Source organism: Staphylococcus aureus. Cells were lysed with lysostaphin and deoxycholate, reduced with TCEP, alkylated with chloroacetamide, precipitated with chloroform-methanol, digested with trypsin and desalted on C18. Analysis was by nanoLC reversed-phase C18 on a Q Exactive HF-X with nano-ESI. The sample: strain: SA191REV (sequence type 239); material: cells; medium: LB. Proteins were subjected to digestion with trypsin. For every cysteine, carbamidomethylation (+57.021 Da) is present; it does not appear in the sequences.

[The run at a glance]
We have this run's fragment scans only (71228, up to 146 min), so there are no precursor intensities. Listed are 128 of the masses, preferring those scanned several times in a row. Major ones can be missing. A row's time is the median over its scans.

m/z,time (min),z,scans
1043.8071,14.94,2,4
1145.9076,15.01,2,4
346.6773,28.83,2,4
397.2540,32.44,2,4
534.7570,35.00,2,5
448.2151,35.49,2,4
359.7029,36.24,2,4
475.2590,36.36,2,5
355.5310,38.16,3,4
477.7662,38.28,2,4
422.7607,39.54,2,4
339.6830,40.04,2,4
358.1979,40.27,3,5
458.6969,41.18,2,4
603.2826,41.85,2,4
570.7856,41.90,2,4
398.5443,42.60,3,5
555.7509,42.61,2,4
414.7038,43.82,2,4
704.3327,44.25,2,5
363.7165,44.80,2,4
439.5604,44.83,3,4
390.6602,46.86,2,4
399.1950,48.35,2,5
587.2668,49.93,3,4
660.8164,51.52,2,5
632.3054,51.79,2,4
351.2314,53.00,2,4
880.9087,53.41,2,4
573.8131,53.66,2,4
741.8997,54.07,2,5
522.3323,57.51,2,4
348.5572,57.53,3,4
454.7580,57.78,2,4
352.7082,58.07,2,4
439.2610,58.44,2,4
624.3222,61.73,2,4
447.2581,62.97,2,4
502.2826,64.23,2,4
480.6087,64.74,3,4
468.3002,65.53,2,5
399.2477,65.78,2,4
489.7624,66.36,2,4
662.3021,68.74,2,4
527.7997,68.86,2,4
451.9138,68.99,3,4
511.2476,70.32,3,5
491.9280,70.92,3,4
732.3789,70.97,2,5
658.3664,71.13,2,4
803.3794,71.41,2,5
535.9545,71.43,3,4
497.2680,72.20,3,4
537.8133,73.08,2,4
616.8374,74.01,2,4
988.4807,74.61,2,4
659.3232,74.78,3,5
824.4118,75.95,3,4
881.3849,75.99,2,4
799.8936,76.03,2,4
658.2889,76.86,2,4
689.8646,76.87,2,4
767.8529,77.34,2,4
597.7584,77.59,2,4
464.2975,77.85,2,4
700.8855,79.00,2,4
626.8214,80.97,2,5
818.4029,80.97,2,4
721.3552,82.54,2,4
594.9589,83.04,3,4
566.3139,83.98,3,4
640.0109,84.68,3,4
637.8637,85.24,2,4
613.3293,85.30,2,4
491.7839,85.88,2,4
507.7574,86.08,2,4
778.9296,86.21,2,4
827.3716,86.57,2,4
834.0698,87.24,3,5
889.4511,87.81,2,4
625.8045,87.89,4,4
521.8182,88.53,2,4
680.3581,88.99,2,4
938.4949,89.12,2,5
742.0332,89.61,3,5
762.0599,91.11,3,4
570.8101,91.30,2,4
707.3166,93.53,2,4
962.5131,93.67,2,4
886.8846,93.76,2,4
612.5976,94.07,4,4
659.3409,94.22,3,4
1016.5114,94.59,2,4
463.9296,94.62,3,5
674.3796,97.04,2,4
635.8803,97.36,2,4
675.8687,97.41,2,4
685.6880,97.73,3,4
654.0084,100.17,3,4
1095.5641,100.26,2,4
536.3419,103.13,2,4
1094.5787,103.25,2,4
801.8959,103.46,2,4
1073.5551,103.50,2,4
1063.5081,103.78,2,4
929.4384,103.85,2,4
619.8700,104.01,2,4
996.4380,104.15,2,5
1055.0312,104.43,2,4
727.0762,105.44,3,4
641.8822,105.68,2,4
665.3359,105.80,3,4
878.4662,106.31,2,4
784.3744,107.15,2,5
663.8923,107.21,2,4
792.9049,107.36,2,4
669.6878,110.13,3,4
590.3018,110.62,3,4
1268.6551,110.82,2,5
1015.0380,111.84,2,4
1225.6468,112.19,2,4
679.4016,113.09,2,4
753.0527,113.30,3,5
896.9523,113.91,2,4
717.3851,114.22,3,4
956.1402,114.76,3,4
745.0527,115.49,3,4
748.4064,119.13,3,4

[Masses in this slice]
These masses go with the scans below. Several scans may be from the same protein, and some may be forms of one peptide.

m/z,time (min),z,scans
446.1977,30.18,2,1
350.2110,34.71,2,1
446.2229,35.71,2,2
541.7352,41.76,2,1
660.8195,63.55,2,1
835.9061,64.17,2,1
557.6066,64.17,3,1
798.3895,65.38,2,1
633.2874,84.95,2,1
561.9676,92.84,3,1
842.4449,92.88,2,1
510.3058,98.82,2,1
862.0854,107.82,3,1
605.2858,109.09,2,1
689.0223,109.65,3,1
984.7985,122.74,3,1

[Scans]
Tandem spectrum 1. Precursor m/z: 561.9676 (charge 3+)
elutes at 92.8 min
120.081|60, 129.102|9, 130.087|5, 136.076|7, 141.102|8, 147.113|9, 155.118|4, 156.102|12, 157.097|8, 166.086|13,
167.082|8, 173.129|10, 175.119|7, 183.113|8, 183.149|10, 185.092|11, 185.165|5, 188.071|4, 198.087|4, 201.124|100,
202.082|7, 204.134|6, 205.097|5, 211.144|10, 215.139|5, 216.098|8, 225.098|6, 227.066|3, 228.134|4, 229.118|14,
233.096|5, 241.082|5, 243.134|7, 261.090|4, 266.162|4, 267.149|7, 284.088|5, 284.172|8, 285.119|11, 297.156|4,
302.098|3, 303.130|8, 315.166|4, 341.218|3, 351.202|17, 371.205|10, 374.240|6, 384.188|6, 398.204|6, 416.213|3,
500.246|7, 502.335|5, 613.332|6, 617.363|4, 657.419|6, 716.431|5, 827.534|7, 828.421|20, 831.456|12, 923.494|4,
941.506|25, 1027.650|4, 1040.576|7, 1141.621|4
Leading candidate: DILSNTVLSQIESHK
Confidence in the match: secure
Fragment assignments: y1-H2O 129.102 | y1-NH3 130.087 | y1 147.113 | a2 201.124 | b2 229.118 | y2-H2O 266.162 | y2 284.172 | SNT-H2O internal 285.119 | LSN-H2O internal 297.156 | SNT internal 303.130 | LSN internal 315.166 | y3 371.205 | LSNT internal 416.213 | y4 500.246 | y5 613.332 | y7 828.421 | y8-H2O 923.494 | y8 941.506 | y9 1040.576 | y10 1141.621

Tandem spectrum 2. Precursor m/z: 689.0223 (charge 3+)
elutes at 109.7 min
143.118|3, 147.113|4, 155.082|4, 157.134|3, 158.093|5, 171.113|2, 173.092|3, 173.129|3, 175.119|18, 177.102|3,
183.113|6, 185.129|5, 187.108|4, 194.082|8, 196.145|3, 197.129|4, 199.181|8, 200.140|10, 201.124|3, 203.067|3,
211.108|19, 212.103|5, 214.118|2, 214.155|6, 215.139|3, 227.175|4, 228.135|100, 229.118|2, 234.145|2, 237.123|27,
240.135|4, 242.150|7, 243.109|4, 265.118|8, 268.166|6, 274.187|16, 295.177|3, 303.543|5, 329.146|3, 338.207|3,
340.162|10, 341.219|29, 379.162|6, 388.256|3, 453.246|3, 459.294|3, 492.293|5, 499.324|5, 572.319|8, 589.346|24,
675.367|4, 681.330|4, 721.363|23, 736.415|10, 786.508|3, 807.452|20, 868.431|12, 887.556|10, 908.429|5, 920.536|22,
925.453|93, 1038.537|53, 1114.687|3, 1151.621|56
Leading candidate: SDYPNQINNVLAFPGIFR
Confidence in the match: probable
Fragment assignments: y1-NH3 158.093 | y1 175.119 | b2 203.067 | y5++ 295.177 | y4 492.293 | y5-NH3 572.319 | y5 589.346 | y6 736.415 | y7 807.452 | y8 920.536
Probable second peptide in the scan: TYNITTLLAAAVK (2+), giving y1 147.113 | b2 265.118 | b3 379.162 | y4 388.256 | y5 459.294 | y8 786.508 | y9 887.556 | y11 1114.687

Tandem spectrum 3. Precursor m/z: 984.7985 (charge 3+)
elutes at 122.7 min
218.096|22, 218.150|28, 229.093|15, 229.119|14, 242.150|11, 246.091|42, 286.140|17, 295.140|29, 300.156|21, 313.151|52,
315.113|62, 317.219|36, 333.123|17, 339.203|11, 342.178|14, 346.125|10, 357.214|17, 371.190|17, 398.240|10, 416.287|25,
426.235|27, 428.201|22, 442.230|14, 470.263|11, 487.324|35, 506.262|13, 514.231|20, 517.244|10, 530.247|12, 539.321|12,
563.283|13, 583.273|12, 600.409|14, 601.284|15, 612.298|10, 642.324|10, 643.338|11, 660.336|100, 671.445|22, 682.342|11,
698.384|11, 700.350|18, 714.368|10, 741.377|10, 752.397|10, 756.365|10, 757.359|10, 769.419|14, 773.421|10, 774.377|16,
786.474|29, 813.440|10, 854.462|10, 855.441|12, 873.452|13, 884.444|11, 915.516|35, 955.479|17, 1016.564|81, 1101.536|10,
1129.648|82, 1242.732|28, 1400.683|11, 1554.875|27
Leading candidate: AAVEAIADLIDSSELNEDYCIPGPFDK
Confidence in the match: probable
Fragment assignments: b3 242.150 | b4 371.190 | b5 442.230 | y4 506.262 | y5 563.283 | y6-H2O 642.324 | y6 660.336 | b8 741.377 | y7 773.421 | b9 854.462

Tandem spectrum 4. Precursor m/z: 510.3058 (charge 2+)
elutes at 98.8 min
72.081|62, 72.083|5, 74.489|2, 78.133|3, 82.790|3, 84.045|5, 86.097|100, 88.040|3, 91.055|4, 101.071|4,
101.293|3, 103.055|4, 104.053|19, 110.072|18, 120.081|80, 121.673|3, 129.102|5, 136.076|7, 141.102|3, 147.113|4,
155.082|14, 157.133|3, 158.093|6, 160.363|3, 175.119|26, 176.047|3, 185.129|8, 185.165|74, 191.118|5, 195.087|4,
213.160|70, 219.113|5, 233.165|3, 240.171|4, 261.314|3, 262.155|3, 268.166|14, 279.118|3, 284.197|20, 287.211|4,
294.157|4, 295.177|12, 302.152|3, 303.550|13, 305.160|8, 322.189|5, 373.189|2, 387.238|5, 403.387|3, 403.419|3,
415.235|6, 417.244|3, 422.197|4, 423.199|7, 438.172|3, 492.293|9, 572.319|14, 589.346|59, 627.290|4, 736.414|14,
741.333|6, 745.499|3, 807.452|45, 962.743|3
Compared with scan 2, the neutral mass is about 1045.45 Da lighter. The peaks in common include that scan's y1, y4, y5, y5++, y6 and y7.
Leading candidate: VLAFPGIFR
Confidence in the match: secure
Fragment assignments: V immonium 72.081 | L/I immonium 86.097 | F immonium 120.081 | PG internal 155.082 | LA-CO internal 157.133 | y1-NH3 158.093 | y1 175.119 | LA internal 185.129 | a2 185.165 | AF-CO internal 191.118 | b2 213.160 | AF internal 219.113 | PGI internal 268.166 | b3 284.197 | y5++ 295.177 | FPG internal 302.152 | y2-NH3 305.160 | y2 322.189 | AFPG internal 373.189 | FPGI internal 415.235 | y4 492.293 | y5-NH3 572.319 | y5 589.346 | y6 736.414 | y7 807.452

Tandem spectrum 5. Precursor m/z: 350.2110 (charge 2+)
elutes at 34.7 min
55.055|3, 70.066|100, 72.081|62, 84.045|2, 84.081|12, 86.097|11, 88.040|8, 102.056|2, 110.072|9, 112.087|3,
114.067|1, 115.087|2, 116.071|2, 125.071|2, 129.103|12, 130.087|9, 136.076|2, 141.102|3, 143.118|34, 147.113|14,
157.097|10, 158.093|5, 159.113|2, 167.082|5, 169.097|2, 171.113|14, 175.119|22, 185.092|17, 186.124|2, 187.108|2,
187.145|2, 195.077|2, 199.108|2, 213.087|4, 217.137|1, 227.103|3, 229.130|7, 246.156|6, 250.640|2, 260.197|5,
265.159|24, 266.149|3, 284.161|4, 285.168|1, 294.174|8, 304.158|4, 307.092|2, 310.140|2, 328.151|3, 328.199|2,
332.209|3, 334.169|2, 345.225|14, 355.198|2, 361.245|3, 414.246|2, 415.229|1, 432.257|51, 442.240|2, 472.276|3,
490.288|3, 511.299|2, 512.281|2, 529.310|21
Leading candidate: VAPSVAR
Confidence in the match: probable
Fragment assignments: P immonium 70.066 | V immonium 72.081 | R-NH3 immonium 112.087 | AP-CO internal 141.102 | a2 143.118 | PS-CO internal 157.097 | y1-NH3 158.093 | SV-CO internal 159.113 | PS-H2O internal 167.082 | AP internal 169.097 | b2 171.113 | y1 175.119 | PS internal 185.092 | SV internal 187.108 | y2-NH3 229.130 | y2 246.156 | y5++ 265.159 | PSV-H2O internal 266.149 | PSV internal 284.161 | y3-NH3 328.199 | y3 345.225 | b4 355.198 | y4-H2O 414.246 | y4-NH3 415.229 | y4 432.257 | y5-H2O 511.299 | y5-NH3 512.281 | y5 529.310

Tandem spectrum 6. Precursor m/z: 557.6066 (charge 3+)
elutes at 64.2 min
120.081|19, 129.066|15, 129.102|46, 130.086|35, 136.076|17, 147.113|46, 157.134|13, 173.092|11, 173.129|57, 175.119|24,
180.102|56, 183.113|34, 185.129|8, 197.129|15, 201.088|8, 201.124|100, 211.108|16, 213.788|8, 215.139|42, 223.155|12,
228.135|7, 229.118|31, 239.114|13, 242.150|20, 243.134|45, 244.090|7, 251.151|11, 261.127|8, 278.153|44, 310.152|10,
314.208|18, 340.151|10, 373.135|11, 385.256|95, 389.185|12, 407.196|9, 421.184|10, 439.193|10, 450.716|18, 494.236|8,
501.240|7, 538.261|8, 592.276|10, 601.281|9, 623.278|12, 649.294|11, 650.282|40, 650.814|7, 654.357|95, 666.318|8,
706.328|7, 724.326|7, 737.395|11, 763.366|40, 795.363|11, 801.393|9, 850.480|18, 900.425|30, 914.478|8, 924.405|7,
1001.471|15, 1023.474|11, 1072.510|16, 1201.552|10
Leading candidate: GALEVEATHINEEMK
Confidence in the match: secure
Fragment assignments: b2 129.066 | y1-H2O 129.102 | y1-NH3 130.086 | y1 147.113 | b3 242.150 | y2-NH3 261.127 | y2 278.153 | ATH internal 310.152 | NEE internal 373.135 | y3-H2O 389.185 | y3 407.196 | EATH internal 439.193 | y7++ 450.716 | HINE internal 494.236 | y8++ 501.240 | y10-H2O++ 592.276 | y10++ 601.281 | y5 650.282 | y11++ 650.814 | y12-H2O++ 706.328 | y6 763.366 | y7 900.425 | y8 1001.471 | y9 1072.510 | y10 1201.552
Probable second peptide in the scan: TVLM[Oxidation]PGDPLR (2+), giving y1 175.119 | b2 201.124 | b3 314.208 | y3 385.256 | y6 654.357 | y7 801.393 | y8 914.478

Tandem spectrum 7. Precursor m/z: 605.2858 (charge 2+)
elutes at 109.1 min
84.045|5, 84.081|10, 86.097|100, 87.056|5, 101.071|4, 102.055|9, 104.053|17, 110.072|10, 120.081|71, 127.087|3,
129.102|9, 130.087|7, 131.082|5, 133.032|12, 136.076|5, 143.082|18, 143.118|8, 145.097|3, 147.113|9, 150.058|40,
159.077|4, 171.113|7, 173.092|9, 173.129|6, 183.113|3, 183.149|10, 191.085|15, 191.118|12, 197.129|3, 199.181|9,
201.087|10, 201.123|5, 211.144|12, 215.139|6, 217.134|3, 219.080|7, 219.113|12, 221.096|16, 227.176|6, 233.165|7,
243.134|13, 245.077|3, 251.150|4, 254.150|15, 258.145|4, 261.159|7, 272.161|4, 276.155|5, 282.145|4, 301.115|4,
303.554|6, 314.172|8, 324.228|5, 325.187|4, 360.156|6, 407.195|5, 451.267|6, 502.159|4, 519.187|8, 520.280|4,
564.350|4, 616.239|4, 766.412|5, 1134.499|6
Leading candidate: SMADNPIIFAM
Confidence in the match: secure
Fragment assignments: L/I immonium 86.097 | N immonium 87.056 | M immonium 104.053 | F immonium 120.081 | y1 150.058 | PI-CO internal 183.149 | a2 191.085 | FA-CO internal 191.118 | II-CO internal 199.181 | PI internal 211.144 | b2 219.080 | FA internal 219.113 | y2 221.096 | II internal 227.176 | IF-CO internal 233.165 | IF internal 261.159 | ADN internal 301.115 | PII internal 324.228 | NPI internal 325.187 | b5-NH3 502.159 | b5 519.187 | b6 616.239

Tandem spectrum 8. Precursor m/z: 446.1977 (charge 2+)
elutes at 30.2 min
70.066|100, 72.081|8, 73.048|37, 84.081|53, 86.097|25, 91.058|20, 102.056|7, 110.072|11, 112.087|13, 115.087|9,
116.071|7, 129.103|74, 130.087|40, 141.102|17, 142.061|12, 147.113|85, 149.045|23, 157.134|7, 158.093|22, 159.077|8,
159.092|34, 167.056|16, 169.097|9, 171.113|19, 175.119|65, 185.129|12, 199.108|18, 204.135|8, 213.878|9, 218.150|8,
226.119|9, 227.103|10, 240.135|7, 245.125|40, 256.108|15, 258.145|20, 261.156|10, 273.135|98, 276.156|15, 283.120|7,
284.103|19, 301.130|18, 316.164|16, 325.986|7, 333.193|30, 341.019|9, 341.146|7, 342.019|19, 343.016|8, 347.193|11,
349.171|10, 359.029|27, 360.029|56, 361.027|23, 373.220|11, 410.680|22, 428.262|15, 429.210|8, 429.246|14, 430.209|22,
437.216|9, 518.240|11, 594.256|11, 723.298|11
Leading candidate: APENMSDK
Confidence in the match: secure
Fragment assignments: P immonium 70.066 | K-NH3 immonium 84.081 | E immonium 102.056 | y1-H2O 129.103 | y1-NH3 130.087 | a2 141.102 | y1 147.113 | b2 169.097 | PEN internal 341.146 | y3 349.171 | y7++ 410.680 | y5 594.256 | y6 723.298

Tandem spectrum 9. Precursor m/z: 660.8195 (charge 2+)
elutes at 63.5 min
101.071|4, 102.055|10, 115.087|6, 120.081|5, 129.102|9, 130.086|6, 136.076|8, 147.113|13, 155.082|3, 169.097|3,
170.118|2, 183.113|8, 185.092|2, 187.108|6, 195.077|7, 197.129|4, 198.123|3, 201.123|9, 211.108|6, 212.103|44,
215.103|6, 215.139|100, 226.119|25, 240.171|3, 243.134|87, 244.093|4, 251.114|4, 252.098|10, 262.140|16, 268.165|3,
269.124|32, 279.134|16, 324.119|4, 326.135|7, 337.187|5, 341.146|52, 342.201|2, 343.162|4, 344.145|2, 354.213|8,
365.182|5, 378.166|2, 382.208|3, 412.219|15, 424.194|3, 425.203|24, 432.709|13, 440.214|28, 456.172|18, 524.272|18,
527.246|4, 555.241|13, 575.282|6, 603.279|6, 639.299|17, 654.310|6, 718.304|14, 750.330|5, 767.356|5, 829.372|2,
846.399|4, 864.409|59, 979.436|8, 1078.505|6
Leading candidate: IEVDPQDVYDK
Confidence in the match: secure
Fragment assignments: Q immonium 101.071 | E immonium 102.055 | y1-H2O 129.102 | y1-NH3 130.086 | Y immonium 136.076 | y1 147.113 | VD-CO internal 187.108 | PQ-CO internal 198.123 | VD internal 215.103 | a2 215.139 | PQ internal 226.119 | b2 243.134 | QD internal 244.093 | y2 262.140 | EVD-H2O internal 326.135 | DPQ internal 341.146 | b3 342.201 | QDV internal 343.162 | EVD internal 344.145 | DVY internal 378.166 | y7-NH3++ 424.194 | y3 425.203 | y7++ 432.709 | VDPQ internal 440.214 | DPQD internal 456.172 | y4 524.272 | PQDVY internal 603.279 | y5 639.299 | PQDVYD internal 718.304 | y6-NH3 750.330 | y6 767.356 | y7-H2O 846.399 | y7 864.409 | y8 979.436 | y9 1078.505

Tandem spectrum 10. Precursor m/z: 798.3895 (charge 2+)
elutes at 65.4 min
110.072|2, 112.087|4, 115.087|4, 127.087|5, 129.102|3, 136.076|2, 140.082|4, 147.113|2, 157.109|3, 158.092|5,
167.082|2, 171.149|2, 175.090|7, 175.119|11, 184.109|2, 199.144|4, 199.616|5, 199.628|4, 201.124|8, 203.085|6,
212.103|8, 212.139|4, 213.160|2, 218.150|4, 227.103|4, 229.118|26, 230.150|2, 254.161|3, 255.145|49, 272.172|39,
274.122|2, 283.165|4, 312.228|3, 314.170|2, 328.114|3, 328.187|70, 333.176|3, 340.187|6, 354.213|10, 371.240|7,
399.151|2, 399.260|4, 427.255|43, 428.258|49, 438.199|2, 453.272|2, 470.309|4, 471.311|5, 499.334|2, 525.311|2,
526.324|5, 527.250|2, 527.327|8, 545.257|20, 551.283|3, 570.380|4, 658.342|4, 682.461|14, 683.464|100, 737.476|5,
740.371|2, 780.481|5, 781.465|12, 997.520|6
Leading candidate: AMANPNPEIIPDDAK
Confidence in the match: favoured
Fragment assignments: y1-H2O 129.102 | y1 147.113 | a2 175.090 | y2-NH3 201.124 | b2 203.085 | y2 218.150 | b3 274.122 | y3 333.176 | y5-H2O 527.250 | y5 545.257 | y6 658.342 | y9 997.520

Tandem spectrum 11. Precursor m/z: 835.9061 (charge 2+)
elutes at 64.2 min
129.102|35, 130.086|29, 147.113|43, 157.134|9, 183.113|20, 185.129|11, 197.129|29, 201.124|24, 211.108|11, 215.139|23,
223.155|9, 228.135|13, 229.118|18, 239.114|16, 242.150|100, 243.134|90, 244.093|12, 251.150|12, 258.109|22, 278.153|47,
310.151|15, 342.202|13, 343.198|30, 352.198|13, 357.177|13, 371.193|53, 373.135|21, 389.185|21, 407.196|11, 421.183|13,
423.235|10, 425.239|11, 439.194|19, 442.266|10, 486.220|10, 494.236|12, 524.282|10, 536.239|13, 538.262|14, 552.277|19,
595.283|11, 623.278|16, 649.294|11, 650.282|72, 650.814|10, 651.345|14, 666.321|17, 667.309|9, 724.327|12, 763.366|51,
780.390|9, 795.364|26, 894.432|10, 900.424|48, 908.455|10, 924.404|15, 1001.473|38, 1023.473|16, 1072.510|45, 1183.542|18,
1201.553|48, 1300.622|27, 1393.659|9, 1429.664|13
The same neutral mass as scan 6, at another charge and at about the same time. Recurring here: scan 6's y3, y5, y6, y7, y8, y9, y10 and y11++.
Leading candidate: GALEVEATHINEEMK
Confidence in the match: secure
Fragment assignments: y1-H2O 129.102 | y1-NH3 130.086 | y1 147.113 | AL-CO internal 157.134 | AL internal 185.129 | EV-CO internal 201.124 | EV-H2O internal 211.108 | LE-CO internal 215.139 | HI-CO internal 223.155 | IN internal 228.135 | EV internal 229.118 | TH internal 239.114 | b3 242.150 | LE internal 243.134 | NE internal 244.093 | HI internal 251.150 | y2 278.153 | ATH internal 310.151 | LEV internal 342.202 | a4 343.198 | THI internal 352.198 | INE internal 357.177 | b4 371.193 | NEE internal 373.135 | y3-H2O 389.185 | y3 407.196 | ATHI internal 423.235 | EATH internal 439.194 | INEE internal 486.220 | HINE internal 494.236 | y4 536.239 | y5 650.282 | y11++ 650.814 | y6 763.366 | y7 900.424 | b9 908.455 | y8 1001.473 | y9 1072.510 | y10-H2O 1183.542 | y10 1201.553 | y11 1300.622 | b13 1393.659 | y12 1429.664

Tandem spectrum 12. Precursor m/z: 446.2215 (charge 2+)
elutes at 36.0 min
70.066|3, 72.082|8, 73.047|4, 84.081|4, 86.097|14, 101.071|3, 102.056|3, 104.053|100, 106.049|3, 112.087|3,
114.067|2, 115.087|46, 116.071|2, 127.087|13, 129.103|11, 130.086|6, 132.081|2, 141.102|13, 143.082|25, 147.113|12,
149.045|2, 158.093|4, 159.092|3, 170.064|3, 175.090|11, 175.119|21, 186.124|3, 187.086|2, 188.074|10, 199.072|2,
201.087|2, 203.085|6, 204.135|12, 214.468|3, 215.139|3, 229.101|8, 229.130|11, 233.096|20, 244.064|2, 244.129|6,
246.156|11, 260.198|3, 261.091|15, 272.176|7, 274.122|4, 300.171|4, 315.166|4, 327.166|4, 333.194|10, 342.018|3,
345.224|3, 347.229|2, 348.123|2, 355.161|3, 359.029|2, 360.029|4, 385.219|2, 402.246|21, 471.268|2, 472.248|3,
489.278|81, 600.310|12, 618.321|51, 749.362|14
Leading candidate: AAMESGVAR
Confidence in the match: secure
Fragment assignments: V immonium 72.082 | E immonium 102.056 | M immonium 104.053 | R-NH3 immonium 112.087 | a2 115.087 | b2 143.082 | y1-NH3 158.093 | AM-CO internal 175.090 | y1 175.119 | AM internal 203.085 | y2-NH3 229.130 | ME-CO internal 233.096 | SGV internal 244.129 | y2 246.156 | ME internal 261.091 | b3 274.122 | SGVA internal 315.166 | y3 345.224 | MES internal 348.123 | y4-NH3 385.219 | y4 402.246 | y5-H2O 471.268 | y5-NH3 472.248 | y5 489.278 | y6-H2O 600.310 | y6 618.321 | y7 749.362

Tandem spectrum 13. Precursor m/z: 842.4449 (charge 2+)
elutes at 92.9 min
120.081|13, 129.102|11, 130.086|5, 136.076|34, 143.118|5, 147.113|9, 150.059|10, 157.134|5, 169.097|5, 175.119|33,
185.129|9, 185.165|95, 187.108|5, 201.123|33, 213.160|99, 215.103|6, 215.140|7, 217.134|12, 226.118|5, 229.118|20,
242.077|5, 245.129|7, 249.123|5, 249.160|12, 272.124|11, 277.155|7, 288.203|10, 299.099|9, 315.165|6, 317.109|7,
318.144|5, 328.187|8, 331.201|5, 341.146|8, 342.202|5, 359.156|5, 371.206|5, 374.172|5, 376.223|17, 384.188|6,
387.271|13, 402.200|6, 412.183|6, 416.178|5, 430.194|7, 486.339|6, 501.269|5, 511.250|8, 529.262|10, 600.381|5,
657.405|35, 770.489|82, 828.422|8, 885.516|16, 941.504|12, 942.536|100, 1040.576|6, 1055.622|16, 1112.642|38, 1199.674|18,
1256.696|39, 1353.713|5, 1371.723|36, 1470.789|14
Same neutral mass as scan 1, at another charge and at about the same time. The peaks in common include scan 1's b2, y1, y3, y7, y8 and y9.
Leading candidate: DILSNTVLSQIESHK
Confidence in the match: probable
Fragment assignments: y1-H2O 129.102 | y1-NH3 130.086 | y1 147.113 | a2 201.123 | b2 229.118 | b3 342.202 | y3 371.206 | y7 828.422 | y8 941.504 | y9 1040.576

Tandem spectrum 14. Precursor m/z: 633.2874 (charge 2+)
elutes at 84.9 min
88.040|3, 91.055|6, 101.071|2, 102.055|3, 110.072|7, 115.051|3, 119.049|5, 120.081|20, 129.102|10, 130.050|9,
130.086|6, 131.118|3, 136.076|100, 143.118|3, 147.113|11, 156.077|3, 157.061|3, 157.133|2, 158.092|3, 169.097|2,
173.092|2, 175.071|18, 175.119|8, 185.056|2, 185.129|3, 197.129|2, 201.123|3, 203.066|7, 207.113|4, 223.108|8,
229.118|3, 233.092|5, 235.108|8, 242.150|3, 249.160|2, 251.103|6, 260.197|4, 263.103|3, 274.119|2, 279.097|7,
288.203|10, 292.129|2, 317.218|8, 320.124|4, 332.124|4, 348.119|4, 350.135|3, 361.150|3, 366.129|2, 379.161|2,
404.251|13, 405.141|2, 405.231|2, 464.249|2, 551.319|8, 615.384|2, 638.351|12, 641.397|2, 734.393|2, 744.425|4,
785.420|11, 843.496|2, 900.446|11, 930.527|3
Leading candidate: DSYDFSFSGLK
Confidence in the match: secure
Fragment assignments: a1 88.040 | F immonium 120.081 | y1-H2O 129.102 | y1-NH3 130.086 | Y immonium 136.076 | y1 147.113 | a2 175.071 | b2-H2O 185.056 | b2 203.066 | FS-CO internal 207.113 | SY-CO internal 223.108 | SY-H2O internal 233.092 | FS internal 235.108 | SY internal 251.103 | y2 260.197 | DF internal 263.103 | FSG-H2O internal 274.119 | YD internal 279.097 | FSG internal 292.129 | y3 317.218 | DFS-H2O internal 332.124 | b3-H2O 348.119 | DFS internal 350.135 | b3 366.129 | SFSG internal 379.161 | y4 404.251 | y5 551.319 | y6 638.351 | y7 785.420 | y8 900.446
Probable second peptide in the scan: DGYSVEVIDLR (2+), giving y1 175.119 | y2 288.203 | y5 615.384 | y6 744.425 | y7 843.496 | y8 930.527

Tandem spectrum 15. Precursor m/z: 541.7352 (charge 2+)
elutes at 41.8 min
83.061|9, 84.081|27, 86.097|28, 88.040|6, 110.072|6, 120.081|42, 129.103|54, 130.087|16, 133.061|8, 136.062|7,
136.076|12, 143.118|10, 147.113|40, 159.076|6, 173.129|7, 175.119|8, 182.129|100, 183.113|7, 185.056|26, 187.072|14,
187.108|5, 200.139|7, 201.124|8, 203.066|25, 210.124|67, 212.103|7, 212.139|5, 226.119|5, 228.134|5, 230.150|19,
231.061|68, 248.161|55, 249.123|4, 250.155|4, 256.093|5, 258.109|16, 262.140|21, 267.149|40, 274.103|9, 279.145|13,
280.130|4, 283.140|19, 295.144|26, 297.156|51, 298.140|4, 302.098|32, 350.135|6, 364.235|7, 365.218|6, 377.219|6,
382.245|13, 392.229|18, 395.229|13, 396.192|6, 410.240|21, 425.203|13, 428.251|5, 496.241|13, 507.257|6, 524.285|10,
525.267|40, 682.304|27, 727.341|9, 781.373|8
Leading candidate: DDAVGEAYDK
Confidence in the match: secure
Fragment assignments: K-NH3 immonium 84.081 | a1 88.040 | y1-H2O 129.103 | y1-NH3 130.087 | Y immonium 136.076 | y1 147.113 | a2 203.066 | AVG internal 228.134 | b2 231.061 | GEA internal 258.109 | y2 262.140 | a3 274.103 | b3 302.098 | AYD internal 350.135 | y3 425.203 | y4 496.241 | y6 682.304 | y7 781.373

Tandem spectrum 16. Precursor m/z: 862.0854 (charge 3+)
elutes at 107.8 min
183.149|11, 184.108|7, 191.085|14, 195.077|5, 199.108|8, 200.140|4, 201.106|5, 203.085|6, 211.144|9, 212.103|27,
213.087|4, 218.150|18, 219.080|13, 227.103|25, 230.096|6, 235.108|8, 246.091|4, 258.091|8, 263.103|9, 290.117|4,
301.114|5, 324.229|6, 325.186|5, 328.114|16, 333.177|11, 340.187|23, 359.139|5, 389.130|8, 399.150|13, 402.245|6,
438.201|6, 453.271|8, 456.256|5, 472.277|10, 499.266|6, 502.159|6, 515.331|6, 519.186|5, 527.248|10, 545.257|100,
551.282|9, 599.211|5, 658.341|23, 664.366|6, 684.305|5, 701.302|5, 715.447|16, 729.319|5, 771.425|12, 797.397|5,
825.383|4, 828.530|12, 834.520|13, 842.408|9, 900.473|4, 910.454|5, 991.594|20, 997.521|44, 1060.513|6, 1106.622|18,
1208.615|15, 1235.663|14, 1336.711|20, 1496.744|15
Leading candidate: SMADNPIIFAMANPNPEIIPDDAK
Confidence in the match: secure
Fragment assignments: PI-CO internal 183.149 | NP-CO internal 184.108 | a2 191.085 | PE-CO internal 199.108 | y2-H2O 200.140 | MA internal 203.085 | PI internal 211.144 | NP internal 212.103 | PD internal 213.087 | y2 218.150 | b2 219.080 | PE internal 227.103 | b3 290.117 | ADN internal 301.114 | PII internal 324.229 | NPI internal 325.186 | PDD internal 328.114 | y3 333.177 | PEI internal 340.187 | PDDA internal 399.150 | PNPE internal 438.201 | PEII internal 453.271 | y9++ 499.266 | b5-NH3 502.159 | b5 519.186 | y5-H2O 527.248 | y5 545.257 | PNPEI internal 551.282 | b6-NH3 599.211 | y6 658.341 | PNPEII internal 664.366 | b7 729.319 | y7 771.425 | b8-NH3 825.383 | b8 842.408 | y8 900.473 | y9 997.521 | b10 1060.513 | y11 1208.615
Probable second peptide in the scan: MPCTEDYLSLILNR (2+), giving b3 389.130 | y3 402.245 | y4 515.331 | y6 715.447 | y7 828.530 | y8 991.594 | y9 1106.622 | y10 1235.663 | y11 1336.711 | y12 1496.744

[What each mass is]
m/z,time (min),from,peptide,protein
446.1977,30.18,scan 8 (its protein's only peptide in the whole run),APENMSDK,rlmH (rests on one peptide)
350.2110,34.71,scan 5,VAPSVAR,maeB
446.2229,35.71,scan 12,AAMESGVAR,maeB
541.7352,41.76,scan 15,DDAVGEAYDK,tsaD
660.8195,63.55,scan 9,IEVDPQDVYDK,maeB
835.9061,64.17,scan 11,GALEVEATHINEEMK,maeB
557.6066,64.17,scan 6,GALEVEATHINEEMK,maeB
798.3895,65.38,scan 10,AMANPNPEIIPDDAK (uncertain),"maeB, if the peptide is right"
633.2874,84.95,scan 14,DSYDFSFSGLK,tsaD
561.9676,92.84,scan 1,DILSNTVLSQIESHK,tsaD
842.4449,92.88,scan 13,DILSNTVLSQIESHK,tsaD
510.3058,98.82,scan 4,VLAFPGIFR,maeB
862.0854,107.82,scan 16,SMADNPIIFAMANPNPEIIPDDAK,maeB
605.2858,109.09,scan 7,SMADNPIIFAM,maeB
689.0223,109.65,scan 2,SDYPNQINNVLAFPGIFR,maeB
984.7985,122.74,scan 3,AAVEAIADLIDSSELNEDYCIPGPFDK,maeB

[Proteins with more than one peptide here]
- Scans 1, 13, 14 and 15: 3 peptides of tRNA N6-adenosine threonylcarbamoyltransferase (tsaD, Q99SK3). These scans cover residues 27-41, 162-171 and 207-217 of its 341 residues.
- Scans 2, 3, 4, 5, 6, 7, 9, 11, 12 and 16: 9 peptides of NADP-dependent malic enzyme (maeB, A0A380ELF0). These scans cover residues 293-316, 328-360, 362-388, 390-396 and 401-420 of its 428 residues. Scan 10 may belong here too.